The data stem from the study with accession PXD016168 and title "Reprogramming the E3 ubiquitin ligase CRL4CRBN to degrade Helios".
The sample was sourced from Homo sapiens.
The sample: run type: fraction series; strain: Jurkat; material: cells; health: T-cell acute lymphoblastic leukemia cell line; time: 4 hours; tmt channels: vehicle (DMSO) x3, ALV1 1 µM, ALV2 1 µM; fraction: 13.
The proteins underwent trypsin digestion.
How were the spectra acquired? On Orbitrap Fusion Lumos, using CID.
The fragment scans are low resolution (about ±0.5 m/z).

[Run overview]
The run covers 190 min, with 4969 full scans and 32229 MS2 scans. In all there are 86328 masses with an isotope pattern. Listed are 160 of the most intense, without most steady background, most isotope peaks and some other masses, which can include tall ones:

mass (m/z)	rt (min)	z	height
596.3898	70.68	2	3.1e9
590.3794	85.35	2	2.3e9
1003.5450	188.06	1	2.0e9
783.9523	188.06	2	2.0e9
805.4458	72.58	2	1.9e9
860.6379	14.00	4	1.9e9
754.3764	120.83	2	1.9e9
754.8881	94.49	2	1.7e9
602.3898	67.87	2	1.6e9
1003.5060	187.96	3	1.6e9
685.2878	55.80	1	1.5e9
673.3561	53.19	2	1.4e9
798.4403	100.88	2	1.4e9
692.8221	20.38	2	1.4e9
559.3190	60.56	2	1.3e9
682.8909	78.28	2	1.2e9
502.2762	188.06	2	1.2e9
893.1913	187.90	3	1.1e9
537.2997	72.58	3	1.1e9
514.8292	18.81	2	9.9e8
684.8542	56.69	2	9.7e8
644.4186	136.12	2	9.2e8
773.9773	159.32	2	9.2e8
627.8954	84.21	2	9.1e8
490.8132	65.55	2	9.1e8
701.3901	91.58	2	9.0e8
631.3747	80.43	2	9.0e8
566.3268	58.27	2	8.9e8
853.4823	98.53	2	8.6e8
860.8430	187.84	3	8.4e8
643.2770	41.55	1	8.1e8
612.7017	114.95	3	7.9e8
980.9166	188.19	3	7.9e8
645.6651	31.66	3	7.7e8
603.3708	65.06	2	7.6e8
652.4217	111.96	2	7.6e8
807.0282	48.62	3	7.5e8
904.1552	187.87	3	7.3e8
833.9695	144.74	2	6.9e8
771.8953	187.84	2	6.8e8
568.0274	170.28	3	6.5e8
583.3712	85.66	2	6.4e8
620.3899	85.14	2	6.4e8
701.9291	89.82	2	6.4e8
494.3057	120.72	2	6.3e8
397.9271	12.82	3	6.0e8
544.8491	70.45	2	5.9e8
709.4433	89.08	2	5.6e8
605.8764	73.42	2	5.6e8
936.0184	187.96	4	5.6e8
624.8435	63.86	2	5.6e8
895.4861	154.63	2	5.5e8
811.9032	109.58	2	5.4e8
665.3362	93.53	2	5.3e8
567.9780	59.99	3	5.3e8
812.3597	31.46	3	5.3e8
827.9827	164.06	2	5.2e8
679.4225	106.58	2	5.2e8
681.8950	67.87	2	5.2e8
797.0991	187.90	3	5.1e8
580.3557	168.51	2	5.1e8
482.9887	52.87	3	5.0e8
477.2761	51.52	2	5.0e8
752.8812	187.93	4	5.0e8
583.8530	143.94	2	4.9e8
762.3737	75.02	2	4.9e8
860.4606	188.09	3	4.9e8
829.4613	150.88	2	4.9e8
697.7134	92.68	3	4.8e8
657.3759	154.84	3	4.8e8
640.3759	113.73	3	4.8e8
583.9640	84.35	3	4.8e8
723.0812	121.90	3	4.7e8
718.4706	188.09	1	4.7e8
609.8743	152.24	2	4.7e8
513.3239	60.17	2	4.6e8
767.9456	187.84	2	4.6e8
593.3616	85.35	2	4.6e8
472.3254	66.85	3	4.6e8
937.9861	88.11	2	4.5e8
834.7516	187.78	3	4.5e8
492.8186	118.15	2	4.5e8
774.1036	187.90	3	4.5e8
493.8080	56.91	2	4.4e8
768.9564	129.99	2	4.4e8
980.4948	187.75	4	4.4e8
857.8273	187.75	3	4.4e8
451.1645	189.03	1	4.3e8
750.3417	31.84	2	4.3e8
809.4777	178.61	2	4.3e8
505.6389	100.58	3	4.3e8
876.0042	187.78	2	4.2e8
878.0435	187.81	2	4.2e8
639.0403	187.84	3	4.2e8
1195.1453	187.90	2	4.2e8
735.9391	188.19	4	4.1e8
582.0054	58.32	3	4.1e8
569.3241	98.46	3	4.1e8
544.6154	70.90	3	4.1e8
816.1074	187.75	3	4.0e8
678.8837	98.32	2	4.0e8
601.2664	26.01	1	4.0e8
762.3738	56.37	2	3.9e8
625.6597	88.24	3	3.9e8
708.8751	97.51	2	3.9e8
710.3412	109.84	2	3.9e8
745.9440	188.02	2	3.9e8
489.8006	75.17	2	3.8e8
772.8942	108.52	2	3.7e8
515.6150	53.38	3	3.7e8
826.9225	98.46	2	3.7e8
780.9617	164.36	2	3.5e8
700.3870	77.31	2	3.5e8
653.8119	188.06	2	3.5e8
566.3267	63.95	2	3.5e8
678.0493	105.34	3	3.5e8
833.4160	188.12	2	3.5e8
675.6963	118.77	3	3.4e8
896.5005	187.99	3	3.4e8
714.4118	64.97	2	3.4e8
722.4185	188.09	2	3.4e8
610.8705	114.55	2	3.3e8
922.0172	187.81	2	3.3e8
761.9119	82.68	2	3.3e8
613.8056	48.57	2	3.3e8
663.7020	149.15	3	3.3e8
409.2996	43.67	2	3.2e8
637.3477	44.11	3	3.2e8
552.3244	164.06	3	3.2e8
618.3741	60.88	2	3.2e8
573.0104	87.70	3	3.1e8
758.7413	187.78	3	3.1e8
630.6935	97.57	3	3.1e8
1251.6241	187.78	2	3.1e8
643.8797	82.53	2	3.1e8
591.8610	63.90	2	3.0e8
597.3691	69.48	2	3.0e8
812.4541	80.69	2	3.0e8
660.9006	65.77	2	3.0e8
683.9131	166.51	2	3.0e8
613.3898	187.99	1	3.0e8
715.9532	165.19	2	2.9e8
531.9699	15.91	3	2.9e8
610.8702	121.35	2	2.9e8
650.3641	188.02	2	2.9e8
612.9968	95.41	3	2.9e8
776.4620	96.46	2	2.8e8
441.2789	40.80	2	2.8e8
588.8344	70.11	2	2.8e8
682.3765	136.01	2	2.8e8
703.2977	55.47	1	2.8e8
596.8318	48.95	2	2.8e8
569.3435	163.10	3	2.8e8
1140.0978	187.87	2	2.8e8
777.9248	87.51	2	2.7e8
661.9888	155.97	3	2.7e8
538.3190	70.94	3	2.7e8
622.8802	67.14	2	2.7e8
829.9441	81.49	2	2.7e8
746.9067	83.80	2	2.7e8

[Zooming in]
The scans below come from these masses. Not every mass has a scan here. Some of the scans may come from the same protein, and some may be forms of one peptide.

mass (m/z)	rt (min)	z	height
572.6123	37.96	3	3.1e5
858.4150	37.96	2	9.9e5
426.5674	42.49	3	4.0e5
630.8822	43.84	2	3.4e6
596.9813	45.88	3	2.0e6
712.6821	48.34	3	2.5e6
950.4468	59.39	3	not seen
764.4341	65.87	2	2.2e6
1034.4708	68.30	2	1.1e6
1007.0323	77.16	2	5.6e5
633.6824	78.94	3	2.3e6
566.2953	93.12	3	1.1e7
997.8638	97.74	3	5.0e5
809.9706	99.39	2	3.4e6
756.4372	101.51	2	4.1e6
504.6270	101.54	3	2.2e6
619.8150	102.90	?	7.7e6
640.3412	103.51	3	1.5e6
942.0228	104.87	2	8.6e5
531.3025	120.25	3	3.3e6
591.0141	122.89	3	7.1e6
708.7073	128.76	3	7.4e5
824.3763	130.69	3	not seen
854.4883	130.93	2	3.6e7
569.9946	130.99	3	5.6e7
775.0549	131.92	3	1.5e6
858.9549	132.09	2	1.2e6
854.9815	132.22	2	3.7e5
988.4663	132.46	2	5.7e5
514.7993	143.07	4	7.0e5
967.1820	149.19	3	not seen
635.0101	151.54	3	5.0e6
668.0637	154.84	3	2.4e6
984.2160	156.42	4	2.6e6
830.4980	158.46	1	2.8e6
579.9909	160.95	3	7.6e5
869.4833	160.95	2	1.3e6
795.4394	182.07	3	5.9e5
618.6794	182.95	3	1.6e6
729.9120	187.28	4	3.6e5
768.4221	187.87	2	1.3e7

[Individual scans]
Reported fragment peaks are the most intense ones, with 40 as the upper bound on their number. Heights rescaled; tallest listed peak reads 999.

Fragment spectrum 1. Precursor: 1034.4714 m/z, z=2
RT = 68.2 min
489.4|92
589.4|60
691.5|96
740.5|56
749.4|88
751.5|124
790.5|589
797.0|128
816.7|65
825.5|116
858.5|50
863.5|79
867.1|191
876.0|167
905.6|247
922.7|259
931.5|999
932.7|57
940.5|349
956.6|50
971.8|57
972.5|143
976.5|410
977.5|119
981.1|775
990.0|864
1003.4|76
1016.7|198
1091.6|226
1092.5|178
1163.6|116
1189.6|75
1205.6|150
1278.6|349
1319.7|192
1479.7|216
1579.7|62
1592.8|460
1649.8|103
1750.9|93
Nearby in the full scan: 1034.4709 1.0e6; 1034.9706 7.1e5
Best hit: [TMT6plex]-TSASDVDADNNC[Carbamidomethyl]LGTEVA
Match confidence: confident, 99%
From: Semaphorin-4A (SEMA4A, Q9H3S1)
What each peak is: 589.4 = y(6), 749.4 = y(7), 863.5 = y(8), 977.5 = y(9), 1092.5 = y(10), 1163.6 = y(11), 1278.6 = y(12), 1579.7 = y(15), 489.4 = b(3), 691.5 = b(5), 790.5 = b(6), 905.6 = b(7), 976.5 = b(8), 1091.6 = b(9), 1205.6 = b(10), 1319.7 = b(11), 1479.7 = b(12), 1592.8 = b(13), 1649.8 = b(14), 1750.9 = b(15)

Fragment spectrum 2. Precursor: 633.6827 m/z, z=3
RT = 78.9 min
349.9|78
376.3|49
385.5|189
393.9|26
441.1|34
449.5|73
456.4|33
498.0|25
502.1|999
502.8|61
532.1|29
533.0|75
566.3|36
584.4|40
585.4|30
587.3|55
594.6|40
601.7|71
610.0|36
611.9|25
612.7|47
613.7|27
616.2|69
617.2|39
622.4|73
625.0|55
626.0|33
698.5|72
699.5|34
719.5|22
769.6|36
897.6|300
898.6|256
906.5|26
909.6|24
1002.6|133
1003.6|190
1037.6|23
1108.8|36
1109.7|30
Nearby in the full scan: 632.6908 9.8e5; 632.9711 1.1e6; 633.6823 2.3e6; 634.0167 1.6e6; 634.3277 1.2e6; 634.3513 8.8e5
Best hit: [TMT6plex]-LLQNAQPPM[Oxidation]VTNTAR
Match confidence: fairly confident, 90%
From: Fidgetin-like protein 1 (FIGNL1, Q6PIW4)
What each peak is: 1002.6 = y(9), 502.1 = y(9)²⁺, 456.4 = b(2), 584.4 = b(3), 698.5 = b(4), 769.6 = b(5), 385.5 = b(5)²⁺, 897.6 = b(6), 498.0 = b(7)²⁺, 699.5 = b(4) isotope

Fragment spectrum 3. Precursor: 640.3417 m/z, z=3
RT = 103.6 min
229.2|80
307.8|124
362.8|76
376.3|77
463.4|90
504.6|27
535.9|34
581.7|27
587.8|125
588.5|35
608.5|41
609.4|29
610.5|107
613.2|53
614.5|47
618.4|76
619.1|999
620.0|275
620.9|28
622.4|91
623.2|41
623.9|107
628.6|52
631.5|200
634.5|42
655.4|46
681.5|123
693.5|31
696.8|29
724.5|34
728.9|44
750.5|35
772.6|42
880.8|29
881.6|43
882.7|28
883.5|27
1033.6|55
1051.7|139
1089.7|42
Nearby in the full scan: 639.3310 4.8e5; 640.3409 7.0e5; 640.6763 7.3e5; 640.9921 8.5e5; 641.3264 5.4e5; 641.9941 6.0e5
Best hit: [TMT6plex]-RLDQM[Oxidation]FSDAFSK[TMT6plex]
Match confidence: confident, 99%
From: Tubulin epsilon chain (TUBE1, Q9UJT0)
What each peak is: 376.3 = y(1), 463.4 = y(2), 610.5 = y(3), 681.5 = y(4), 614.5 = b(3), 307.8 = b(3)²⁺, 655.4 = b(9)²⁺, 728.9 = b(10)²⁺, 772.6 = b(11)²⁺, 724.5 = b(4)-H2O

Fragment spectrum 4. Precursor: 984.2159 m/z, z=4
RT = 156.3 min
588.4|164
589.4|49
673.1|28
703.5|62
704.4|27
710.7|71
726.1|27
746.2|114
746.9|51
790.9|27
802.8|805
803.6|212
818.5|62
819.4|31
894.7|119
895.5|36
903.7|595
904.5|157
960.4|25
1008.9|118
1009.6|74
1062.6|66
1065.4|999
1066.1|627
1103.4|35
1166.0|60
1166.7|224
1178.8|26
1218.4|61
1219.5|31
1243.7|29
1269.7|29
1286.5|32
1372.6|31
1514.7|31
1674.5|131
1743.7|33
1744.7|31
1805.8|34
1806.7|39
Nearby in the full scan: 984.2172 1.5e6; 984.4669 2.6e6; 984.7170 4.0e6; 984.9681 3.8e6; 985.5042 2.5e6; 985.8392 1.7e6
Best hit: [TMT6plex]-MLPHAPGVQMQAIPEDAIPEESGDEDEDDPDK[TMT6plex]
Match confidence: fairly confident, 90%
From: Histone deacetylase 1 (HDAC1, Q13547)
What each peak is: 588.4 = y(3), 703.5 = y(4), 818.5 = y(5), 1062.6 = y(7), 726.1 = y(11)²⁺, 1805.8 = y(14), 903.7 = y(14)²⁺, 1166.0 = y(19)²⁺, 746.2 = b(12)²⁺, 802.8 = b(13)²⁺, 1008.9 = b(17)²⁺, 1065.4 = b(18)²⁺, 1286.5 = b(22)²⁺, 589.4 = y(3) isotope, 704.4 = y(4) isotope, 819.4 = y(5) isotope, 1806.7 = y(14) isotope

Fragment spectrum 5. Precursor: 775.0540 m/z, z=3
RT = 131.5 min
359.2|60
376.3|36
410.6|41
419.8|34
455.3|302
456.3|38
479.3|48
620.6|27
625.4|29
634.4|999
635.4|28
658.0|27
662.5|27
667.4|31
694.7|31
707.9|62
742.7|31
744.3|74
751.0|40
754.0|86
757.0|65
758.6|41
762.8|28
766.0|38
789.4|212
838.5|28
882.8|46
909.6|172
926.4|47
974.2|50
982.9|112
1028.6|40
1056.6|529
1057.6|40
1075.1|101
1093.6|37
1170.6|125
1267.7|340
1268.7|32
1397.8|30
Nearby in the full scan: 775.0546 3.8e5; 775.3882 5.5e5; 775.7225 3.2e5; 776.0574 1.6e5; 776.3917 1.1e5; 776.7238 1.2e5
Best hit: [TMT6plex]-EPPNGNAFPPFHPGTMLDR
Match confidence: confident, 99%
From: LIM domain-binding protein 1 (LDB1, Q86U70)
What each peak is: 789.4 = y(7), 926.4 = y(8), 1170.6 = y(10), 1267.7 = y(11), 634.4 = y(11)²⁺, 707.9 = y(12)²⁺, 982.9 = y(18)²⁺, 359.2 = b(1), 667.4 = b(4), 838.5 = b(6), 909.6 = b(7), 455.3 = b(7)²⁺, 1056.6 = b(8), 1397.8 = b(11), 1075.1 = b(18)²⁺, 974.2 = y(18)-H2O²⁺, 1028.6 = a(8), 1057.6 = b(8) isotope, 1268.7 = y(11) isotope

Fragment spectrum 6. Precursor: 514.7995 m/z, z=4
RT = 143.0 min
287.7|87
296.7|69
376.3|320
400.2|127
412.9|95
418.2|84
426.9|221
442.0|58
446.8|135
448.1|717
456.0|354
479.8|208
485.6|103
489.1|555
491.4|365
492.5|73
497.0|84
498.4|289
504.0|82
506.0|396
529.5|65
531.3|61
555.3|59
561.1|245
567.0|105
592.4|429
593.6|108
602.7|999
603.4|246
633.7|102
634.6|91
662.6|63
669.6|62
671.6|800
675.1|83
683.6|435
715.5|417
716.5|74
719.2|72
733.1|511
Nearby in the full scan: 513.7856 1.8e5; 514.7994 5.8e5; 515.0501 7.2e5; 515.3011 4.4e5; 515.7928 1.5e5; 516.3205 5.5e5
Best hit: [TMT6plex]-EGWLHFRPLVTDK[TMT6plex]
Match confidence: confident, 99%
From: Rho GTPase-activating protein 21 (ARHGAP21, Q5T5U3)
What each peak is: 376.3 = y(1), 491.4 = y(2), 592.4 = y(3), 296.7 = y(3)²⁺, 529.5 = y(7)²⁺, 602.7 = y(8)²⁺, 671.6 = y(9)²⁺, 448.1 = y(9)³⁺, 567.0 = y(12)³⁺, 715.5 = b(4), 426.9 = b(5)²⁺, 683.6 = b(9)²⁺, 456.0 = b(9)³⁺, 733.1 = b(10)²⁺, 489.1 = b(10)³⁺, 662.6 = y(9)-H2O²⁺, 719.2 = y(10)-H2O²⁺, 492.5 = y(2) isotope, 716.5 = b(4) isotope

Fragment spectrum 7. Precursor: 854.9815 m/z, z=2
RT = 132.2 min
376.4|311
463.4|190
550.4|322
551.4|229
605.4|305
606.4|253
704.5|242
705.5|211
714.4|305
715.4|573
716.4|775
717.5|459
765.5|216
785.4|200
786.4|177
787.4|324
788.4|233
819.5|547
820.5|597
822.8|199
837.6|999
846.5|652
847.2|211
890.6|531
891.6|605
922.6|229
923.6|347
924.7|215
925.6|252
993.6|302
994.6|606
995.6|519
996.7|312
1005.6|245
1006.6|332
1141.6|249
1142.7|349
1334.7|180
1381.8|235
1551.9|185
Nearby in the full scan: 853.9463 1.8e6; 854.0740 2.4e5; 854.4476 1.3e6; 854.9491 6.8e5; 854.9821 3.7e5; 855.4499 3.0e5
Best hit: [TMT6plex]-VFEVN[Deamidated]ASNLEK[TMT6plex]
Match confidence: tentative, 50%
Close rivals: [TMT6plex]-VFEVNASN[Deamidated]LEK[TMT6plex] - doubtful, 10%
Same sequence; the site is what is uncertain.
From: Leucine--tRNA ligase, cytoplasmic (LARS1, Q9P2J5), if the peptide is right
What each peak is (top candidate): 376.4 = y(1), 819.5 = y(5), 890.6 = y(6), 1005.6 = y(7), 605.4 = b(3), 704.5 = b(4)

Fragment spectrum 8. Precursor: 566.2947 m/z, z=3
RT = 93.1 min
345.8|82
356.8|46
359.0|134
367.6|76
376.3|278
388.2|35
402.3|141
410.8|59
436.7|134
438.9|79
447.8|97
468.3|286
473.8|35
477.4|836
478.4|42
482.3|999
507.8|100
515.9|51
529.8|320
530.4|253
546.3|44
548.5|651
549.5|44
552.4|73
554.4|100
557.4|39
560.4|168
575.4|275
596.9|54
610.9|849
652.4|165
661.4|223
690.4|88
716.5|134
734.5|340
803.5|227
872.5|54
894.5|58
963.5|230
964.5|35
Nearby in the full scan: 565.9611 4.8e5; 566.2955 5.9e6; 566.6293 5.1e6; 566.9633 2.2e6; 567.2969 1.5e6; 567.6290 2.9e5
Best hit: [TMT6plex]-HYC[Carbamidomethyl]LC[Carbamidomethyl]WATK[TMT6plex]
Match confidence: confident, 99%
From: Leucine carboxyl methyltransferase 1 (LCMT1, Q9UIC8)
What each peak is: 376.3 = y(1), 477.4 = y(2), 548.5 = y(3), 734.5 = y(4), 894.5 = y(5), 447.8 = y(5)²⁺, 530.4 = b(2), 690.4 = b(3), 345.8 = b(3)²⁺, 803.5 = b(4), 402.3 = b(4)²⁺, 963.5 = b(5), 482.3 = b(5)²⁺, 610.9 = b(7)²⁺, 661.4 = b(8)²⁺, 716.5 = y(4)-H2O, 359.0 = y(4)-H2O²⁺, 438.9 = y(5)-H2O²⁺, 652.4 = b(8)-H2O²⁺, 575.4 = b(6)²⁺ or y(7)-H2O²⁺, 560.4 = parent-H2O³⁺, 478.4 = y(2) isotope, 549.5 = y(3) isotope, 964.5 = b(5) isotope

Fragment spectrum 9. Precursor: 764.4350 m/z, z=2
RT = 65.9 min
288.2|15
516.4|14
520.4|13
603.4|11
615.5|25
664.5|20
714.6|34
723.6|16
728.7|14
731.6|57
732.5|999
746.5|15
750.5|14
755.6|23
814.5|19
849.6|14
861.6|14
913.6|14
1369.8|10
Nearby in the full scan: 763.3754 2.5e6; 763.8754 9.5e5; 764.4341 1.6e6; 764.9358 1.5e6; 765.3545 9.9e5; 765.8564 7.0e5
Best hit: [TMT6plex]-ASQVVFM[Oxidation]SGK[TMT6plex]
Match confidence: fairly confident, 90%
From: Kinesin-like protein KIF14 (KIF14, Q15058)
What each peak is: 520.4 = y(3), 516.4 = b(3), 615.5 = b(4), 714.6 = b(5), 861.6 = b(6), 755.6 = parent-H2O²⁺

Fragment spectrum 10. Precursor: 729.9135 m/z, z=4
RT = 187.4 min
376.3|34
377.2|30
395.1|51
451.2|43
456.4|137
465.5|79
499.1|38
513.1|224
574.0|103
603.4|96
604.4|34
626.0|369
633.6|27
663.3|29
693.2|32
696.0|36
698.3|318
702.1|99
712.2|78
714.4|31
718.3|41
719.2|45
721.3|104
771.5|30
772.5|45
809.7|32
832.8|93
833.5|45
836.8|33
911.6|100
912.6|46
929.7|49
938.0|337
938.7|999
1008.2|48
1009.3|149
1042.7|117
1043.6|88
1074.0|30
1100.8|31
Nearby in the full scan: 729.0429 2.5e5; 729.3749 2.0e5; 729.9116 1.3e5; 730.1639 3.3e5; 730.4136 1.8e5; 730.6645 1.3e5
Best hit: [TMT6plex]-IPYPAGTLPNPLLPHPLHENEVLR
Match confidence: fairly confident, 90%
From: Atrophin-1 (ATN1, P54259)
What each peak is: 832.8 = y(14)²⁺, 938.0 = y(16)²⁺, 626.0 = y(16)³⁺, 603.4 = b(3), 771.5 = b(5), 1042.7 = b(8), 911.6 = b(7)-H2O, 604.4 = b(3) isotope, 912.6 = b(7)-H2O isotope, 1043.6 = b(8) isotope

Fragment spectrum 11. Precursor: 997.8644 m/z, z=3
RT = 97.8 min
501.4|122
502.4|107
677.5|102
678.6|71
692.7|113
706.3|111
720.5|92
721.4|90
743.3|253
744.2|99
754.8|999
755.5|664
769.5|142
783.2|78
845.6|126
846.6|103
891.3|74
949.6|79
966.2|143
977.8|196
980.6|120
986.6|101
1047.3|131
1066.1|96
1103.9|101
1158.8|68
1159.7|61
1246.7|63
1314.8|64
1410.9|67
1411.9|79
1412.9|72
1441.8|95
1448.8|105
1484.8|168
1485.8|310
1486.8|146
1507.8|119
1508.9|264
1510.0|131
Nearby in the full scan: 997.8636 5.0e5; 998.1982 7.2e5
Best hit: [TMT6plex]-AQPQDSATFAHTPPPAQATPAPGFK[TMT6plex]
Match confidence: fairly confident, 90%
From: Histone-lysine N-methyltransferase SETD1B (SETD1B, Q9UPS6)
What each peak is: 677.5 = y(4), 845.6 = y(6), 1410.9 = y(12), 706.3 = y(12)²⁺, 1507.8 = y(13), 754.8 = y(13)²⁺, 769.5 = b(5), 1246.7 = b(10), 692.7 = b(11)²⁺, 1484.8 = b(12), 743.3 = b(12)²⁺

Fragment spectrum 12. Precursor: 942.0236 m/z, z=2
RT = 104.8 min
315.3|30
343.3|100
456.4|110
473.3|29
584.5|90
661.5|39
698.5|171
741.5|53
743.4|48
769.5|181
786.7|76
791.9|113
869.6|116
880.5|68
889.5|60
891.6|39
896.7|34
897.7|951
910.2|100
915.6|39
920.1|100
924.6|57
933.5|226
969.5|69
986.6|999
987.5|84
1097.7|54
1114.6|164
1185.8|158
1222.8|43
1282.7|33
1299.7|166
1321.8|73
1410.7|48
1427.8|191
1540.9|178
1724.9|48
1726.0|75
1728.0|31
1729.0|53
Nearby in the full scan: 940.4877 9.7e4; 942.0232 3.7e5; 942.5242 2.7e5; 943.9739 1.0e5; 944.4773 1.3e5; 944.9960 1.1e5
Relative to scan 2, the neutral mass is about 15.99 Da lighter. The peaks in common include scan 2's b(2), b(3), b(4), b(5) and b(6). Shifted by that mass: that scan's y(9) to 986.6.
Best hit: [TMT6plex]-LLQNAQPPMVTNTAR
Match confidence: confident, 99%
From: Fidgetin-like protein 1 (FIGNL1, Q6PIW4)
What each peak is: 661.5 = y(6), 889.5 = y(8), 986.6 = y(9), 1114.6 = y(10), 1185.8 = y(11), 1299.7 = y(12), 1427.8 = y(13), 1540.9 = y(14), 343.3 = b(1), 456.4 = b(2), 584.5 = b(3), 698.5 = b(4), 769.5 = b(5), 897.7 = b(6), 1222.8 = b(9), 1321.8 = b(10), 969.5 = y(9)-NH3, 1097.7 = y(10)-NH3, 1282.7 = y(12)-NH3, 1410.7 = y(13)-NH3, 880.5 = b(6)-NH3, 315.3 = a(1), 741.5 = a(5), 869.6 = a(6), 987.5 = y(9) isotope

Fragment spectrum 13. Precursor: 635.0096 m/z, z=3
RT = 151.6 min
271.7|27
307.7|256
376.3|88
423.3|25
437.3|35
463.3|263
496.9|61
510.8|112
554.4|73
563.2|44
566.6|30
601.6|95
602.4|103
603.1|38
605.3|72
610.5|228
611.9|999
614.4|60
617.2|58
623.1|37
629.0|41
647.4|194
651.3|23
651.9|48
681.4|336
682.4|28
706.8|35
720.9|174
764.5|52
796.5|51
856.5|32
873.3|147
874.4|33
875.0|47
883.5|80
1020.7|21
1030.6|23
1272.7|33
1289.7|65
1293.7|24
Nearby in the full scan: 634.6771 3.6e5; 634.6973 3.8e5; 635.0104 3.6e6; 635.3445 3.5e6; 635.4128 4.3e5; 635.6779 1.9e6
Relative to scan 3, the neutral mass is about 16.00 Da lighter. The peaks in common include scan 3's b(3), b(3)²⁺, y(1), y(2), y(3) and y(4). Moved by the same mass, divided by the ion's charge: that scan's b(9)²⁺ to 647.4, b(10)²⁺ to 720.9, b(11)²⁺ to 764.5.
Best hit: [TMT6plex]-RLDQMFSDAFSK[TMT6plex]
Match confidence: confident, 99%
From: Tubulin epsilon chain (TUBE1, Q9UJT0)
What each peak is: 376.3 = y(1), 463.3 = y(2), 610.5 = y(3), 681.4 = y(4), 796.5 = y(5), 883.5 = y(6), 1030.6 = y(7), 1289.7 = y(9), 614.4 = b(3), 307.7 = b(3)²⁺, 437.3 = b(5)²⁺, 1020.7 = b(6), 510.8 = b(6)²⁺, 554.4 = b(7)²⁺, 611.9 = b(8)²⁺, 1293.7 = b(9), 647.4 = b(9)²⁺, 720.9 = b(10)²⁺, 764.5 = b(11)²⁺, 1272.7 = y(9)-NH3, 856.5 = b(5)-NH3, 682.4 = y(4) isotope

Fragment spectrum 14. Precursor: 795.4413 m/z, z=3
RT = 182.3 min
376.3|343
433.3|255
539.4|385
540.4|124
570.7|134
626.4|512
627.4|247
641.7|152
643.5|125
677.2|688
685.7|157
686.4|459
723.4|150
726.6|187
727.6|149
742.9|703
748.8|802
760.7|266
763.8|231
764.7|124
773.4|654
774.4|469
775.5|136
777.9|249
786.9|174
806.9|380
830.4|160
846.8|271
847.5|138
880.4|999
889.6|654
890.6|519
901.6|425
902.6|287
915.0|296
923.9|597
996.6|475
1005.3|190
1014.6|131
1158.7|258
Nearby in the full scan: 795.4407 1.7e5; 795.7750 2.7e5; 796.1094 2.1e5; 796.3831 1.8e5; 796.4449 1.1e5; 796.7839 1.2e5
Best hit: [TMT6plex]-HFIVYPPESAIQFSYK[TMT6plex]
Match confidence: confident, 99%
From: Rho GTPase-activating protein 21 (ARHGAP21, Q5T5U3)
What each peak is: 376.3 = y(1), 539.4 = y(2), 626.4 = y(3), 773.4 = y(4), 901.6 = y(5), 1014.6 = y(6), 748.8 = y(11)²⁺, 830.4 = y(12)²⁺, 726.6 = b(4), 889.6 = b(5), 685.7 = b(10)²⁺, 742.9 = b(11)²⁺, 806.9 = b(12)²⁺, 880.4 = b(13)²⁺, 923.9 = b(14)²⁺, 1005.3 = b(15)²⁺, 540.4 = y(2) isotope, 902.6 = y(5) isotope

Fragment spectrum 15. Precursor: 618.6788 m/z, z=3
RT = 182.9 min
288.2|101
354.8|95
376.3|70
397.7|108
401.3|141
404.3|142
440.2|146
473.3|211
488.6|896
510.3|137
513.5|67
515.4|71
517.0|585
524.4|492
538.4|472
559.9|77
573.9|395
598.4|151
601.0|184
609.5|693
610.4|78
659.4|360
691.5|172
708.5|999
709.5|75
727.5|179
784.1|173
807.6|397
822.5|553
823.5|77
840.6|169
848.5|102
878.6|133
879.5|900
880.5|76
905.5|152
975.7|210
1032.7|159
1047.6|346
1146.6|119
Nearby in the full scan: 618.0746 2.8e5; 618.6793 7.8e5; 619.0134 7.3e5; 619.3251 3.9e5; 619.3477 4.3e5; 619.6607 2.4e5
Best hit: [TMT6plex]-AGDWYGPAVVAHILR
Match confidence: confident, 99%
From: Cysteine protease ATG4C (ATG4C, Q96DT6)
What each peak is: 288.2 = y(2), 401.3 = y(3), 538.4 = y(4), 609.5 = y(5), 708.5 = y(6), 354.8 = y(6)²⁺, 807.6 = y(7), 404.3 = y(7)²⁺, 878.6 = y(8), 975.7 = y(9), 488.6 = y(9)²⁺, 1032.7 = y(10), 517.0 = y(10)²⁺, 598.4 = y(11)²⁺, 691.5 = y(12)²⁺, 473.3 = b(3), 659.4 = b(4), 822.5 = b(5), 879.5 = b(6), 1047.6 = b(8), 524.4 = b(8)²⁺, 1146.6 = b(9), 573.9 = b(9)²⁺, 727.5 = b(12)²⁺, 784.1 = b(13)²⁺, 840.6 = b(14)²⁺, 515.4 = b(8)-H2O²⁺, 440.2 = y(8)²⁺ or b(6)²⁺, 610.4 = y(5) isotope, 709.5 = y(6) isotope, 823.5 = b(5) isotope, 880.5 = b(6) isotope

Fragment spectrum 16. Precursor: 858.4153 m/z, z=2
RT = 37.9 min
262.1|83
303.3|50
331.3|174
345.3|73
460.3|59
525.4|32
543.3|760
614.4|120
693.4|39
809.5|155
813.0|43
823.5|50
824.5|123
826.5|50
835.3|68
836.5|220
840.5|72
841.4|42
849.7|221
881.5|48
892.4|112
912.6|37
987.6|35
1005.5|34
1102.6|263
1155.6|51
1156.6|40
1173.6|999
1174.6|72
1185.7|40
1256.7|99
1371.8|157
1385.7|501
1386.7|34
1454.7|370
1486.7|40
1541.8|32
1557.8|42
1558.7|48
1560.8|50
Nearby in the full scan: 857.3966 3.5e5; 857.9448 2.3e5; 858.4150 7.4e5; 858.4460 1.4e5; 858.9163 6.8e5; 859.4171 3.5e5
Best hit: [TMT6plex]-TPDAPLGPC[Carbamidomethyl]SNDSR
Match confidence: confident, 99%
From: NLR family CARD domain-containing protein 3 (NLRC3, Q7RTR2)
What each peak is: 262.1 = y(2), 835.3 = y(7), 892.4 = y(8), 1005.5 = y(9), 1102.6 = y(10), 1173.6 = y(11), 1385.7 = y(13), 331.3 = b(1), 543.3 = b(3), 614.4 = b(4), 824.5 = b(6), 881.5 = b(7), 1454.7 = b(12), 1541.8 = b(13), 987.6 = y(9)-H2O, 1155.6 = y(11)-H2O, 525.4 = b(3)-H2O, 303.3 = a(1), 849.7 = parent-H2O²⁺, 1174.6 = y(11) isotope, 1386.7 = y(13) isotope

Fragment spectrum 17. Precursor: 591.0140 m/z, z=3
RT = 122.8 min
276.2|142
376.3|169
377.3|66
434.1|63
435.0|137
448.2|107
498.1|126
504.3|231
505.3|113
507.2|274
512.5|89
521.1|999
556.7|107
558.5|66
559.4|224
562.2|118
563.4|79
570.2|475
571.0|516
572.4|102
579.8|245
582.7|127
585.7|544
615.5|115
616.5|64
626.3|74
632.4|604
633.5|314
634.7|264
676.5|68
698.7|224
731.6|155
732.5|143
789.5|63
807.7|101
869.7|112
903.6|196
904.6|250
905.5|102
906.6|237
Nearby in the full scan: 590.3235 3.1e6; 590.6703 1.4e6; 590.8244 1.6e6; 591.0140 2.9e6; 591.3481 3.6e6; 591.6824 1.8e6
Best hit: [TMT6plex]-FGELLNHVQQK[TMT6plex]
Match confidence: confident, 99%
From: Glutamine and serine-rich protein 1 (QSER1, Q2KHR3)
What each peak is: 376.3 = y(1), 504.3 = y(2), 632.4 = y(3), 731.6 = y(4), 435.0 = y(5)²⁺, 377.3 = b(1), 563.4 = b(3), 676.5 = b(4), 789.5 = b(5), 903.6 = b(6), 521.1 = b(7)²⁺, 570.2 = b(8)²⁺, 634.7 = b(9)²⁺, 698.7 = b(10)²⁺, 633.5 = y(3) isotope

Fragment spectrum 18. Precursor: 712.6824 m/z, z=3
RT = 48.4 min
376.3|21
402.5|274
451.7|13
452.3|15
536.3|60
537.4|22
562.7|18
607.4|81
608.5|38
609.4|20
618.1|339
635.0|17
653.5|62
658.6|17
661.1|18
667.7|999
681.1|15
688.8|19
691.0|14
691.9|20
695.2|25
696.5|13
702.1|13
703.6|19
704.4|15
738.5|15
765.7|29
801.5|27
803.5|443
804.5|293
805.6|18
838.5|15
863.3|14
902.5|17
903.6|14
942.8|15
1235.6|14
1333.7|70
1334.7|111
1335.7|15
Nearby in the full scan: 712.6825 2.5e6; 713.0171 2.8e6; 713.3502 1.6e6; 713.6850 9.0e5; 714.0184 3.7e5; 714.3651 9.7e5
Best hit: [TMT6plex]-SC[Carbamidomethyl]PEC[Carbamidomethyl]DQQVPVAC[Carbamidomethyl]K[TMT6plex]
Match confidence: confident, 99%
From: UPF0547 protein C16orf87 (C16orf87, Q6PH81)
What each peak is: 376.3 = y(1), 536.3 = y(2), 607.4 = y(3), 803.5 = y(5), 402.5 = y(5)²⁺, 618.1 = b(8)²⁺, 1333.7 = b(9), 667.7 = b(9)²⁺, 765.7 = b(11)²⁺, 537.4 = y(2) isotope, 608.5 = y(3) isotope, 804.5 = y(5) isotope

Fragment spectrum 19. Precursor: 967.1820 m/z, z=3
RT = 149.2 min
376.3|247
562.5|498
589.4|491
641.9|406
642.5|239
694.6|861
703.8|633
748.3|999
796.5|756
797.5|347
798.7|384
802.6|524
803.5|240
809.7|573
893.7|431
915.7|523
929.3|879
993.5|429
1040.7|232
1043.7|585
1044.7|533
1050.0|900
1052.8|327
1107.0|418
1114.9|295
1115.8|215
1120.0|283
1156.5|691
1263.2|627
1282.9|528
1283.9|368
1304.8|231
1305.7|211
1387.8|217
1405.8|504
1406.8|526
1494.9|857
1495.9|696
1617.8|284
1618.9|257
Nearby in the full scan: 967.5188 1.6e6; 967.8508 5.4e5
Best hit: [TMT6plex]-SHDVQPFTYTPDPAAGALNVNVK[TMT6plex]
Match confidence: confident, 99%
From: Isoform D of Nuclear factor of activated T-cells 5 (NFAT5, O94916-4)
What each peak is: 376.3 = y(1), 589.4 = y(3), 802.6 = y(5), 915.7 = y(6), 1043.7 = y(8), 1114.9 = y(9), 1282.9 = y(11), 641.9 = y(11)²⁺, 1494.9 = y(13), 748.3 = y(13)²⁺, 798.7 = y(14)²⁺, 1052.8 = y(18)²⁺, 796.5 = b(5), 1040.7 = b(7), 1304.8 = b(9), 1405.8 = b(10), 1617.8 = b(12), 809.7 = b(12)²⁺, 893.7 = b(14)²⁺, 929.3 = b(15)²⁺, 1050.0 = b(18)²⁺, 1107.0 = b(19)²⁺, 1156.5 = b(20)²⁺, 1387.8 = b(10)-H2O, 797.5 = b(5) isotope, 803.5 = y(5) isotope, 1115.8 = y(9) isotope, 1283.9 = y(11) isotope, 1305.7 = b(9) isotope, 1406.8 = b(10) isotope, 1495.9 = y(13) isotope, 1618.9 = b(12) isotope

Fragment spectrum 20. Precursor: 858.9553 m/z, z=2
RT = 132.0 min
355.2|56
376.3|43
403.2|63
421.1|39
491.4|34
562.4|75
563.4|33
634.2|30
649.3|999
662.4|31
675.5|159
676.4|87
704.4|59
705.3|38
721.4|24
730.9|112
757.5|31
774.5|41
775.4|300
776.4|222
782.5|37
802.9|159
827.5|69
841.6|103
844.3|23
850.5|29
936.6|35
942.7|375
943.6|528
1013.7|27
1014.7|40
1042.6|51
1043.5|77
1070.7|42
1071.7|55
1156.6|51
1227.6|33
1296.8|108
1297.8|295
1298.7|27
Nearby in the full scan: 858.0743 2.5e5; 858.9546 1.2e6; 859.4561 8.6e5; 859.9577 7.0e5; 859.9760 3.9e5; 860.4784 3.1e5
Best hit: [Acetyl]-AGSYPEGAPAVLADK[TMT6plex]
Match confidence: confident, 99%
From: tRNA N(3)-cytidine methyltransferase METTL2A (METTL2A, Q96IZ6)
What each peak is: 376.3 = y(1), 491.4 = y(2), 562.4 = y(3), 675.5 = y(4), 774.5 = y(5), 942.7 = y(7), 1013.7 = y(8), 1070.7 = y(9), 1296.8 = y(11), 649.3 = y(11)²⁺, 730.9 = y(12)²⁺, 802.9 = y(14)²⁺, 421.1 = b(4), 704.4 = b(7), 775.4 = b(8), 943.6 = b(10), 1042.6 = b(11), 827.5 = y(6)-H2O, 403.2 = b(4)-H2O, 1014.7 = a(11), 563.4 = y(3) isotope, 676.4 = y(4) isotope

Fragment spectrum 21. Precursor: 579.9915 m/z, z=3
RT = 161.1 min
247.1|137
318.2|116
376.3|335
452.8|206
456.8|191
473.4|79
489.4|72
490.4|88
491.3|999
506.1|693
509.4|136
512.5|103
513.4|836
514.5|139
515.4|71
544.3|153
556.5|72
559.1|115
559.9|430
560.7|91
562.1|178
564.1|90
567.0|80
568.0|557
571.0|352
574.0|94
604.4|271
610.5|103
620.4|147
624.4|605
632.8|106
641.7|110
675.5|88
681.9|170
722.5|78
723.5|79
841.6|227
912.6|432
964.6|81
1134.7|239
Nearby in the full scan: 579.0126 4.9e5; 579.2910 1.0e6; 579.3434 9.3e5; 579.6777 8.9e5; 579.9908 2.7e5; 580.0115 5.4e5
Best hit: STGNFLTLTQAIDK[TMT6plex]
Match confidence: confident, 99%
From: Leucine--tRNA ligase, cytoplasmic (LARS1, Q9P2J5)
What each peak is: 376.3 = y(1), 491.3 = y(2), 604.4 = y(3), 675.5 = y(4), 452.8 = y(6)²⁺, 509.4 = y(7)²⁺, 559.9 = y(8)²⁺, 620.4 = b(6), 1134.7 = b(11), 568.0 = b(11)²⁺, 624.4 = b(12)²⁺, 681.9 = b(13)²⁺, 473.4 = y(2)-H2O, 489.4 = b(5)-H2O, 559.1 = b(11)-H2O²⁺

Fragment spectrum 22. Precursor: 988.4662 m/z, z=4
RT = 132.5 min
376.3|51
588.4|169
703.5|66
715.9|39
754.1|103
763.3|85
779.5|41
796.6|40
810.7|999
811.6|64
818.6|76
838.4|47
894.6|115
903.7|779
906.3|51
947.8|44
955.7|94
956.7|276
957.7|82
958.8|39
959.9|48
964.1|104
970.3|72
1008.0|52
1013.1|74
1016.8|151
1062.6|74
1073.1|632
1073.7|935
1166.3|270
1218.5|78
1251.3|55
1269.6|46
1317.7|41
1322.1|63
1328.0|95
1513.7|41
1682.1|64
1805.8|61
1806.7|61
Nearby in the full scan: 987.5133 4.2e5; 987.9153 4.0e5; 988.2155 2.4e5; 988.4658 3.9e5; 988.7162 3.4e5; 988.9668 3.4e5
Best hit: [TMT6plex]-MLPHAPGVQM[Oxidation]QAIPEDAIPEESGDEDEDDPDK[TMT6plex] via the M+1 peak
Match confidence: leaning, 65%
Close rivals: [TMT6plex]-M[Oxidation]LPHAPGVQMQAIPEDAIPEESGDEDEDDPDK[TMT6plex] via the M+1 peak - doubtful, 25%
Same sequence; the site is what is uncertain.
From: Histone deacetylase 1 (HDAC1, Q13547)
What each peak is (top candidate): 376.3 = y(1), 588.4 = y(3), 703.5 = y(4), 818.6 = y(5), 1062.6 = y(7), 1805.8 = y(14), 903.7 = y(14)²⁺, 959.9 = y(15)²⁺, 1166.3 = y(19)²⁺, 1322.1 = y(22)²⁺, 779.5 = b(5), 754.1 = b(12)²⁺, 810.7 = b(13)²⁺, 1016.8 = b(17)²⁺, 1073.1 = b(18)²⁺, 894.6 = y(14)-H2O²⁺, 1806.7 = y(14) isotope

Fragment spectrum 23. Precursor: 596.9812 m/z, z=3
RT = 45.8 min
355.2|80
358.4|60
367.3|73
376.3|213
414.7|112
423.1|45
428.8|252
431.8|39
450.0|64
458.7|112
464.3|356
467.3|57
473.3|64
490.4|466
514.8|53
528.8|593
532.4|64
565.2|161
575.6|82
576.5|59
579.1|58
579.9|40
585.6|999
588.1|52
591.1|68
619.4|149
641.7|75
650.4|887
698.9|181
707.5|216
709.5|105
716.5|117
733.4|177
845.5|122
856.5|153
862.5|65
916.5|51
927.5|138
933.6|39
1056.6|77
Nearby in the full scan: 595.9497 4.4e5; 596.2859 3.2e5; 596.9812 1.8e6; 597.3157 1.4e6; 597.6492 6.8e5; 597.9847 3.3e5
Best hit: [TMT6plex]-HGGDLFAENENK[TMT6plex]
Match confidence: confident, 99%
From: Ankyrin repeat and IBR domain-containing protein 1 (ANKIB1, Q9P2G1)
What each peak is: 376.3 = y(1), 490.4 = y(2), 619.4 = y(3), 733.4 = y(4), 862.5 = y(5), 431.8 = y(5)²⁺, 933.6 = y(6), 467.3 = y(6)²⁺, 367.3 = b(1), 709.5 = b(5), 355.2 = b(5)²⁺, 856.5 = b(6), 428.8 = b(6)²⁺, 927.5 = b(7), 464.3 = b(7)²⁺, 1056.6 = b(8), 528.8 = b(8)²⁺, 585.6 = b(9)²⁺, 650.4 = b(10)²⁺, 707.5 = b(11)²⁺, 473.3 = y(2)-NH3, 716.5 = y(4)-NH3, 845.5 = y(5)-NH3, 916.5 = y(6)-NH3, 591.1 = parent-H2O³⁺

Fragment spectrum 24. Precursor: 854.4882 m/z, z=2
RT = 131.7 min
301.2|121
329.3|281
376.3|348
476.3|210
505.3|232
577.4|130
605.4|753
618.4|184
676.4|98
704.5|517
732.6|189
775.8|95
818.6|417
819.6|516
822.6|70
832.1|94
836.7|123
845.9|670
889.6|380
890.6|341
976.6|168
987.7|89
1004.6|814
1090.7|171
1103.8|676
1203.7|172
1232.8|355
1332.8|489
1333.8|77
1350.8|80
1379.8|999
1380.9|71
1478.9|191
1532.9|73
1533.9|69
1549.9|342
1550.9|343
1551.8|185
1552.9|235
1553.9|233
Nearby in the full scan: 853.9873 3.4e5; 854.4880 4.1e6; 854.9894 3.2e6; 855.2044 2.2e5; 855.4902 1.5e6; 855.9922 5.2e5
Best hit: [TMT6plex]-VFEVNASNLEK[TMT6plex]
Match confidence: confident, 99%
From: Leucine--tRNA ligase, cytoplasmic (LARS1, Q9P2J5)
What each peak is: 376.3 = y(1), 505.3 = y(2), 618.4 = y(3), 732.6 = y(4), 819.6 = y(5), 890.6 = y(6), 1004.6 = y(7), 1103.8 = y(8), 1232.8 = y(9), 1379.8 = y(10), 329.3 = b(1), 476.3 = b(2), 605.4 = b(3), 704.5 = b(4), 818.6 = b(5), 889.6 = b(6), 976.6 = b(7), 1090.7 = b(8), 1203.7 = b(9), 1332.8 = b(10), 987.7 = y(7)-NH3, 301.2 = a(1), 577.4 = a(3), 676.4 = a(4), 845.9 = parent-H2O²⁺, 1333.8 = b(10) isotope, 1380.9 = y(10) isotope

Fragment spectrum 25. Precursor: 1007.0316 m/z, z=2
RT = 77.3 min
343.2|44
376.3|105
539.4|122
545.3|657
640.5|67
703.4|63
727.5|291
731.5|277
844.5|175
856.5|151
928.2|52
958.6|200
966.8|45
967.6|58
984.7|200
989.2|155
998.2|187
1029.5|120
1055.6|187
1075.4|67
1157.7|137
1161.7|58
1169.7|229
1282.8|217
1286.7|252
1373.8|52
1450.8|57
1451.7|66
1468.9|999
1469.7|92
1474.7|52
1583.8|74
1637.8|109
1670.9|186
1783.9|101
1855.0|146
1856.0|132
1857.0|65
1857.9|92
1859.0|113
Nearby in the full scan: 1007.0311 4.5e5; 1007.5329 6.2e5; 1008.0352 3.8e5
Best hit: [TMT6plex]-LSDGEINAQESTYK[TMT6plex]
Match confidence: confident, 99%
From: Glutamine and serine-rich protein 1 (QSER1, Q2KHR3)
What each peak is: 376.3 = y(1), 539.4 = y(2), 640.5 = y(3), 727.5 = y(4), 856.5 = y(5), 984.7 = y(6), 1055.6 = y(7), 1169.7 = y(8), 1282.8 = y(9), 1468.9 = y(11), 1583.8 = y(12), 1670.9 = y(13), 343.2 = b(1), 545.3 = b(3), 731.5 = b(5), 844.5 = b(6), 958.6 = b(7), 1029.5 = b(8), 1157.7 = b(9), 1286.7 = b(10), 1373.8 = b(11), 1474.7 = b(12), 1637.8 = b(13), 967.6 = y(6)-NH3, 1450.8 = y(11)-H2O, 1451.7 = y(11)-NH3, 703.4 = a(5), 998.2 = parent-H2O²⁺, 1469.7 = y(11) isotope

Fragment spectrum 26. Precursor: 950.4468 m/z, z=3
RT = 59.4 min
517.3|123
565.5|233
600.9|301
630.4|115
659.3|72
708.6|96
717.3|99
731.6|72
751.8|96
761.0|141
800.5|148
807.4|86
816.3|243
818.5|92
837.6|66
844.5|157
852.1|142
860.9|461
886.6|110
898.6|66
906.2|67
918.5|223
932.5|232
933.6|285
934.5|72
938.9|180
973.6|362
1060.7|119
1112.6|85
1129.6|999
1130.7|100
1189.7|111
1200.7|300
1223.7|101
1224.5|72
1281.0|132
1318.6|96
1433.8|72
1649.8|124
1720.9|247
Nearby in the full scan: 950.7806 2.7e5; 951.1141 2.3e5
Best hit: [TMT6plex]-QSATNLESEEDSEAPVDSTLNNNR
Match confidence: confident, 99%
From: Glutamine and serine-rich protein 1 (QSER1, Q2KHR3)
What each peak is: 517.3 = y(4), 630.4 = y(5), 818.5 = y(7), 933.6 = y(8), 1129.6 = y(10), 565.5 = y(10)²⁺, 1200.7 = y(11), 600.9 = y(11)²⁺, 938.9 = y(17)²⁺, 844.5 = b(6), 973.6 = b(7), 1189.7 = b(9), 1318.6 = b(10), 1433.8 = b(11), 761.0 = b(12)²⁺, 1649.8 = b(13), 1720.9 = b(14), 860.9 = b(14)²⁺, 800.5 = y(7)-H2O, 1112.6 = y(10)-NH3, 886.6 = y(16)-H2O²⁺, 816.3 = b(13)-H2O²⁺, 852.1 = b(14)-H2O²⁺, 934.5 = y(8) isotope, 1130.7 = y(10) isotope

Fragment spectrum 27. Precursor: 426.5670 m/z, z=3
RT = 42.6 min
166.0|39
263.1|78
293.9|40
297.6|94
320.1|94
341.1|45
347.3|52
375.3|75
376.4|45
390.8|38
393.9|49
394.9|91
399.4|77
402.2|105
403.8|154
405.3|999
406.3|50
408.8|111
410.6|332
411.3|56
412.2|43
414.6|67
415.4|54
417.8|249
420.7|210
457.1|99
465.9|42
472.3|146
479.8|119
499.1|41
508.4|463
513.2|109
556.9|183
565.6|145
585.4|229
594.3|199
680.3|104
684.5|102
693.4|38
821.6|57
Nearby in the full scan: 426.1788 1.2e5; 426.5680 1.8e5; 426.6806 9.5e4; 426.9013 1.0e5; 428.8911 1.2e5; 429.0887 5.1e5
Best hit: [TMT6plex]-LELVHHGPM[Oxidation]
Match confidence: confident, 99%
From: Dipeptidyl peptidase 1 (CTSC, P53634)
What each peak is: 166.0 = y(1), 263.1 = y(2), 320.1 = y(3), 457.1 = y(4), 594.3 = y(5), 297.6 = y(5)²⁺, 693.4 = y(6), 347.3 = y(6)²⁺, 403.8 = y(7)²⁺, 472.3 = b(2), 585.4 = b(3), 684.5 = b(4), 821.6 = b(5), 411.3 = b(5)²⁺, 479.8 = b(6)²⁺, 508.4 = b(7)²⁺, 556.9 = b(8)²⁺, 402.2 = b(5)-H2O²⁺, 420.7 = parent-H2O³⁺

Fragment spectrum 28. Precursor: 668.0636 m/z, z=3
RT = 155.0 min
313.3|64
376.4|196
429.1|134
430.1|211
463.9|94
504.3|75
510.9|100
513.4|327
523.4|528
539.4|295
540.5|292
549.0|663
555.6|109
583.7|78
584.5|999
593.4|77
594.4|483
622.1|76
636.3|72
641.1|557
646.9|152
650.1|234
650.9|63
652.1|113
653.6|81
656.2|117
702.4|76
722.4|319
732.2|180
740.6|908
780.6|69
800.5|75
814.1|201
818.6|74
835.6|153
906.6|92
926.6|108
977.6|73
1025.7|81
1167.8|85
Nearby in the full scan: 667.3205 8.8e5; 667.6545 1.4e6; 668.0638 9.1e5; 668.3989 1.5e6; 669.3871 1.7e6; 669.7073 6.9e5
Best hit: [TMT6plex]-IIVEGGGAVAALQAM[Oxidation]K[TMT6plex]
Match confidence: confident, 99%
From: Armadillo repeat-containing protein 6 (ARMC6, Q6NXE6)
What each peak is: 376.4 = y(1), 523.4 = y(2), 594.4 = y(3), 722.4 = y(4), 835.6 = y(5), 906.6 = y(6), 977.6 = y(7), 926.6 = b(8), 463.9 = b(8)²⁺, 1025.7 = b(9), 513.4 = b(9)²⁺, 549.0 = b(10)²⁺, 1167.8 = b(11), 584.5 = b(11)²⁺, 641.1 = b(12)²⁺, 740.6 = b(14)²⁺, 814.1 = b(15)²⁺, 818.6 = y(5)-NH3, 780.6 = b(6)-H2O, 504.3 = b(9)-H2O²⁺

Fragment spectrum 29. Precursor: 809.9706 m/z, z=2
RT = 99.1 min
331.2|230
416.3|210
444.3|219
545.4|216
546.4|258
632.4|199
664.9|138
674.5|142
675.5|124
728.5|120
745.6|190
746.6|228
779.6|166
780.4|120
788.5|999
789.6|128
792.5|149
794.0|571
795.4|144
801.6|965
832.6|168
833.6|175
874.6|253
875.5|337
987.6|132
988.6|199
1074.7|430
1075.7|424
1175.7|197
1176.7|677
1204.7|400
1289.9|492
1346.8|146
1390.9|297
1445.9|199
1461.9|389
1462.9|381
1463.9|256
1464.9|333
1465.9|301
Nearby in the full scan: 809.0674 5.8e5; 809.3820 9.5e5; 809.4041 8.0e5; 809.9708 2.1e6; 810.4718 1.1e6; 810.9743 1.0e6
Best hit: [TMT6plex]-TLTSLSLQGNTVR
Match confidence: confident, 99%
From: NLR family CARD domain-containing protein 3 (NLRC3, Q7RTR2)
What each peak is: 546.4 = y(5), 674.5 = y(6), 874.6 = y(8), 987.6 = y(9), 1074.7 = y(10), 1175.7 = y(11), 331.2 = b(1), 444.3 = b(2), 545.4 = b(3), 632.4 = b(4), 745.6 = b(5), 832.6 = b(6), 728.5 = b(5)-NH3, 416.3 = a(2)

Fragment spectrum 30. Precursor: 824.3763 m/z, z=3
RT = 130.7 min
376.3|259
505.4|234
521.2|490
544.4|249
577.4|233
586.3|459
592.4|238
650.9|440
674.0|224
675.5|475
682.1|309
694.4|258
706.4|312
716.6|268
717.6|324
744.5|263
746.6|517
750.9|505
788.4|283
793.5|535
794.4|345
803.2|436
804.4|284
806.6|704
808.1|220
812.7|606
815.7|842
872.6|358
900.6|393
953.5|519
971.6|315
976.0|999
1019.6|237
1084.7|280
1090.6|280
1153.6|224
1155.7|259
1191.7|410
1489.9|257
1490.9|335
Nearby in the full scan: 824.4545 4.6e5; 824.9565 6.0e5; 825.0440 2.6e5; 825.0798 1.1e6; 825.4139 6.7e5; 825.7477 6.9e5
Best hit: [TMT6plex]-GPGSWWTSTESLC[Carbamidomethyl]SNASGDSR
Match confidence: fairly confident, 90%
From: KN motif and ankyrin repeat domain-containing protein 2 (KANK2, Q63ZY3)
What each peak is: 521.2 = y(5), 592.4 = y(6), 706.4 = y(7), 793.5 = y(8), 953.5 = y(9), 1153.6 = y(11), 577.4 = y(11)²⁺, 900.6 = b(6), 976.0 = b(16)²⁺, 1019.6 = b(17)²⁺, 650.9 = b(10)-H2O²⁺, 694.4 = b(11)-H2O²⁺, 750.9 = b(12)-H2O²⁺, 794.4 = y(8) isotope

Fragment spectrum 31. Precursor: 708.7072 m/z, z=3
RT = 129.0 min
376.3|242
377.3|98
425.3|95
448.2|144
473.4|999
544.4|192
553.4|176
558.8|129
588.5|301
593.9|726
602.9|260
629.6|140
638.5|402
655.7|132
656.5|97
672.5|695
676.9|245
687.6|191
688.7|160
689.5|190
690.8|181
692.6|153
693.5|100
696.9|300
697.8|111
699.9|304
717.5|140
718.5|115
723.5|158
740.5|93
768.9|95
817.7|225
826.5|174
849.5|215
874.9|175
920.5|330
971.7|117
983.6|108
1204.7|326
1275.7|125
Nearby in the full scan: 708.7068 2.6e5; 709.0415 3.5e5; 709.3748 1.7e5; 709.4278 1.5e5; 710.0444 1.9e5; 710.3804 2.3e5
Best hit: [TMT6plex]-TPLDFSNTVAC[Carbamidomethyl]TDPK[TMT6plex]
Match confidence: confident, 99%
From: NLR family CARD domain-containing protein 3 (NLRC3, Q7RTR2)
What each peak is: 376.3 = y(1), 473.4 = y(2), 588.5 = y(3), 689.5 = y(4), 849.5 = y(5), 425.3 = y(5)²⁺, 920.5 = y(6), 553.4 = b(8)²⁺, 1204.7 = b(9), 602.9 = b(9)²⁺, 1275.7 = b(10), 768.9 = b(12)²⁺, 826.5 = b(13)²⁺, 874.9 = b(14)²⁺, 544.4 = b(8)-H2O²⁺, 593.9 = b(9)-H2O²⁺, 629.6 = b(10)-H2O²⁺, 817.7 = b(13)-H2O²⁺, 638.5 = b(10)²⁺ or b(4)-H2O

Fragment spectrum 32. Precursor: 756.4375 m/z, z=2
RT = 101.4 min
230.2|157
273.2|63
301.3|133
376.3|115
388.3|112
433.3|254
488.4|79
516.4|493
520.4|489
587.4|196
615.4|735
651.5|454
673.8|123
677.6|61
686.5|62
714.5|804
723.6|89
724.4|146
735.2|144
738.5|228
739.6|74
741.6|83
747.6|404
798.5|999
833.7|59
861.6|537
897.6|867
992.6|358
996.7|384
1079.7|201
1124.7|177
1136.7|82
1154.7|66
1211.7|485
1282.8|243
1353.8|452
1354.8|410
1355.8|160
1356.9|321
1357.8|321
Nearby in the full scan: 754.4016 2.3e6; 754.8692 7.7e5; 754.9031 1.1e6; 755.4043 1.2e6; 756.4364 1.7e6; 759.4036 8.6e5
Compared with scan 9, the neutral mass is about 15.99 Da lighter. Recurring here: that scan's b(3), b(4), b(5), b(6) and y(3).
Best hit: [TMT6plex]-ASQVVFMSGK[TMT6plex]
Match confidence: confident, 99%
From: Kinesin-like protein KIF14 (KIF14, Q15058)
What each peak is: 376.3 = y(1), 433.3 = y(2), 520.4 = y(3), 651.5 = y(4), 798.5 = y(5), 897.6 = y(6), 996.7 = y(7), 1124.7 = y(8), 1211.7 = y(9), 301.3 = b(1), 388.3 = b(2), 516.4 = b(3), 615.4 = b(4), 714.5 = b(5), 861.6 = b(6), 992.6 = b(7), 1079.7 = b(8), 1136.7 = b(9), 273.2 = a(1), 488.4 = a(3), 587.4 = a(4), 686.5 = a(5), 833.7 = a(6), 747.6 = parent-H2O²⁺

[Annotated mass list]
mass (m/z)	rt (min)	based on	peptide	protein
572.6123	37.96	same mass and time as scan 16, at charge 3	[TMT6plex]-TPDAPLGPC[Carbamidomethyl]SNDSR	NLRC3
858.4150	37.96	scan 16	[TMT6plex]-TPDAPLGPC[Carbamidomethyl]SNDSR	NLRC3
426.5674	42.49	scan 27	[TMT6plex]-LELVHHGPM[Oxidation]	CTSC
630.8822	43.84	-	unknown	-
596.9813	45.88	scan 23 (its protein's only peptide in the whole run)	[TMT6plex]-HGGDLFAENENK[TMT6plex]	ANKIB1 (rests on one peptide)
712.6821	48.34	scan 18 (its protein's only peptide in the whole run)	[TMT6plex]-SC[Carbamidomethyl]PEC[Carbamidomethyl]DQQVPVAC[Carbamidomethyl]K[TMT6plex]	C16orf87 (rests on one peptide)
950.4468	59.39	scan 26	[TMT6plex]-QSATNLESEEDSEAPVDSTLNNNR	QSER1
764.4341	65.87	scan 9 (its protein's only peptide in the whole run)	[TMT6plex]-ASQVVFM[Oxidation]SGK[TMT6plex]	KIF14 (rests on one peptide)
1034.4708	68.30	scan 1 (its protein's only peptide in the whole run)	[TMT6plex]-TSASDVDADNNC[Carbamidomethyl]LGTEVA	SEMA4A (rests on one peptide)
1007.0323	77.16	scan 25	[TMT6plex]-LSDGEINAQESTYK[TMT6plex]	QSER1
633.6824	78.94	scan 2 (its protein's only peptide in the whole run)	[TMT6plex]-LLQNAQPPM[Oxidation]VTNTAR	FIGNL1 (rests on one peptide)
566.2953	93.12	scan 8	[TMT6plex]-HYC[Carbamidomethyl]LC[Carbamidomethyl]WATK[TMT6plex]	LCMT1
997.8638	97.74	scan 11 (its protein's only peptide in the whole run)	[TMT6plex]-AQPQDSATFAHTPPPAQATPAPGFK[TMT6plex]	SETD1B (rests on one peptide)
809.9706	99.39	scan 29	[TMT6plex]-TLTSLSLQGNTVR	NLRC3
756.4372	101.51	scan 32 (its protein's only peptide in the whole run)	[TMT6plex]-ASQVVFMSGK[TMT6plex]	KIF14 (rests on one peptide)
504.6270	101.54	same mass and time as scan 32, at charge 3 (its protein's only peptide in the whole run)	[TMT6plex]-ASQVVFMSGK[TMT6plex]	KIF14 (rests on one peptide)
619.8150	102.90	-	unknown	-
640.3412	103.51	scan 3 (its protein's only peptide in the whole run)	[TMT6plex]-RLDQM[Oxidation]FSDAFSK[TMT6plex]	TUBE1 (rests on one peptide)
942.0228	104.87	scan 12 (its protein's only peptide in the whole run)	[TMT6plex]-LLQNAQPPMVTNTAR	FIGNL1 (rests on one peptide)
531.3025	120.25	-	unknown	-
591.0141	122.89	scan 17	[TMT6plex]-FGELLNHVQQK[TMT6plex]	QSER1
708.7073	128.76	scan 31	[TMT6plex]-TPLDFSNTVAC[Carbamidomethyl]TDPK[TMT6plex]	NLRC3
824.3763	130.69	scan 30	[TMT6plex]-GPGSWWTSTESLC[Carbamidomethyl]SNASGDSR	KANK2
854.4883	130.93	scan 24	[TMT6plex]-VFEVNASNLEK[TMT6plex]	LARS1
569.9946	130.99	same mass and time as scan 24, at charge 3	[TMT6plex]-VFEVNASNLEK[TMT6plex]	LARS1
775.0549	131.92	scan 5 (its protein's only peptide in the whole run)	[TMT6plex]-EPPNGNAFPPFHPGTMLDR	LDB1 (rests on one peptide)
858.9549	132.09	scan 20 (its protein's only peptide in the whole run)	[Acetyl]-AGSYPEGAPAVLADK[TMT6plex]	METTL2A (rests on one peptide)
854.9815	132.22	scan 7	[TMT6plex]-VFEVN[Deamidated]ASNLEK[TMT6plex] (uncertain)	LARS1, if the peptide is right
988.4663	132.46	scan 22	[TMT6plex]-MLPHAPGVQM[Oxidation]QAIPEDAIPEESGDEDEDDPDK[TMT6plex] via the M+1 peak (site uncertain)	HDAC1
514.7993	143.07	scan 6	[TMT6plex]-EGWLHFRPLVTDK[TMT6plex]	ARHGAP21
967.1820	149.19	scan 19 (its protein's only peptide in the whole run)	[TMT6plex]-SHDVQPFTYTPDPAAGALNVNVK[TMT6plex]	NFAT5 (rests on one peptide)
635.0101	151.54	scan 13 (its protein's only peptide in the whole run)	[TMT6plex]-RLDQMFSDAFSK[TMT6plex]	TUBE1 (rests on one peptide)
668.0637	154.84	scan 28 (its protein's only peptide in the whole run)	[TMT6plex]-IIVEGGGAVAALQAM[Oxidation]K[TMT6plex]	ARMC6 (rests on one peptide)
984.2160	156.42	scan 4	[TMT6plex]-MLPHAPGVQMQAIPEDAIPEESGDEDEDDPDK[TMT6plex]	HDAC1
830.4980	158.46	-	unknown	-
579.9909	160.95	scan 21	STGNFLTLTQAIDK[TMT6plex]	LARS1
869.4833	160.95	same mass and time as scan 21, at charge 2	STGNFLTLTQAIDK[TMT6plex]	LARS1
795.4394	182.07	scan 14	[TMT6plex]-HFIVYPPESAIQFSYK[TMT6plex]	ARHGAP21
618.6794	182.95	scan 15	[TMT6plex]-AGDWYGPAVVAHILR	ATG4C
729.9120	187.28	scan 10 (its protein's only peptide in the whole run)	[TMT6plex]-IPYPAGTLPNPLLPHPLHENEVLR	ATN1 (rests on one peptide)
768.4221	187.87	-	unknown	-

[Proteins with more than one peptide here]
- Scans 6 and 14: 2 peptides of Rho GTPase-activating protein 21 (ARHGAP21, Q5T5U3). These scans cover residues 66-81 and 935-947 of its 1958 residues.
- Scans 16, 29 and 31: 3 peptides of NLR family CARD domain-containing protein 3 (NLRC3, Q7RTR2). These scans cover residues 49-62, 226-240 and 723-735 of its 1065 residues.
- Scans 17, 25 and 26: 3 peptides of Glutamine and serine-rich protein 1 (QSER1, Q2KHR3). These scans cover residues 585-598, 980-1003 and 1723-1733 of its 1735 residues.
- Scans 21 and 24: 2 peptides of Leucine--tRNA ligase, cytoplasmic (LARS1, Q9P2J5). These scans cover residues 29-39 and 720-733 of its 1176 residues. Scan 7 may belong here too.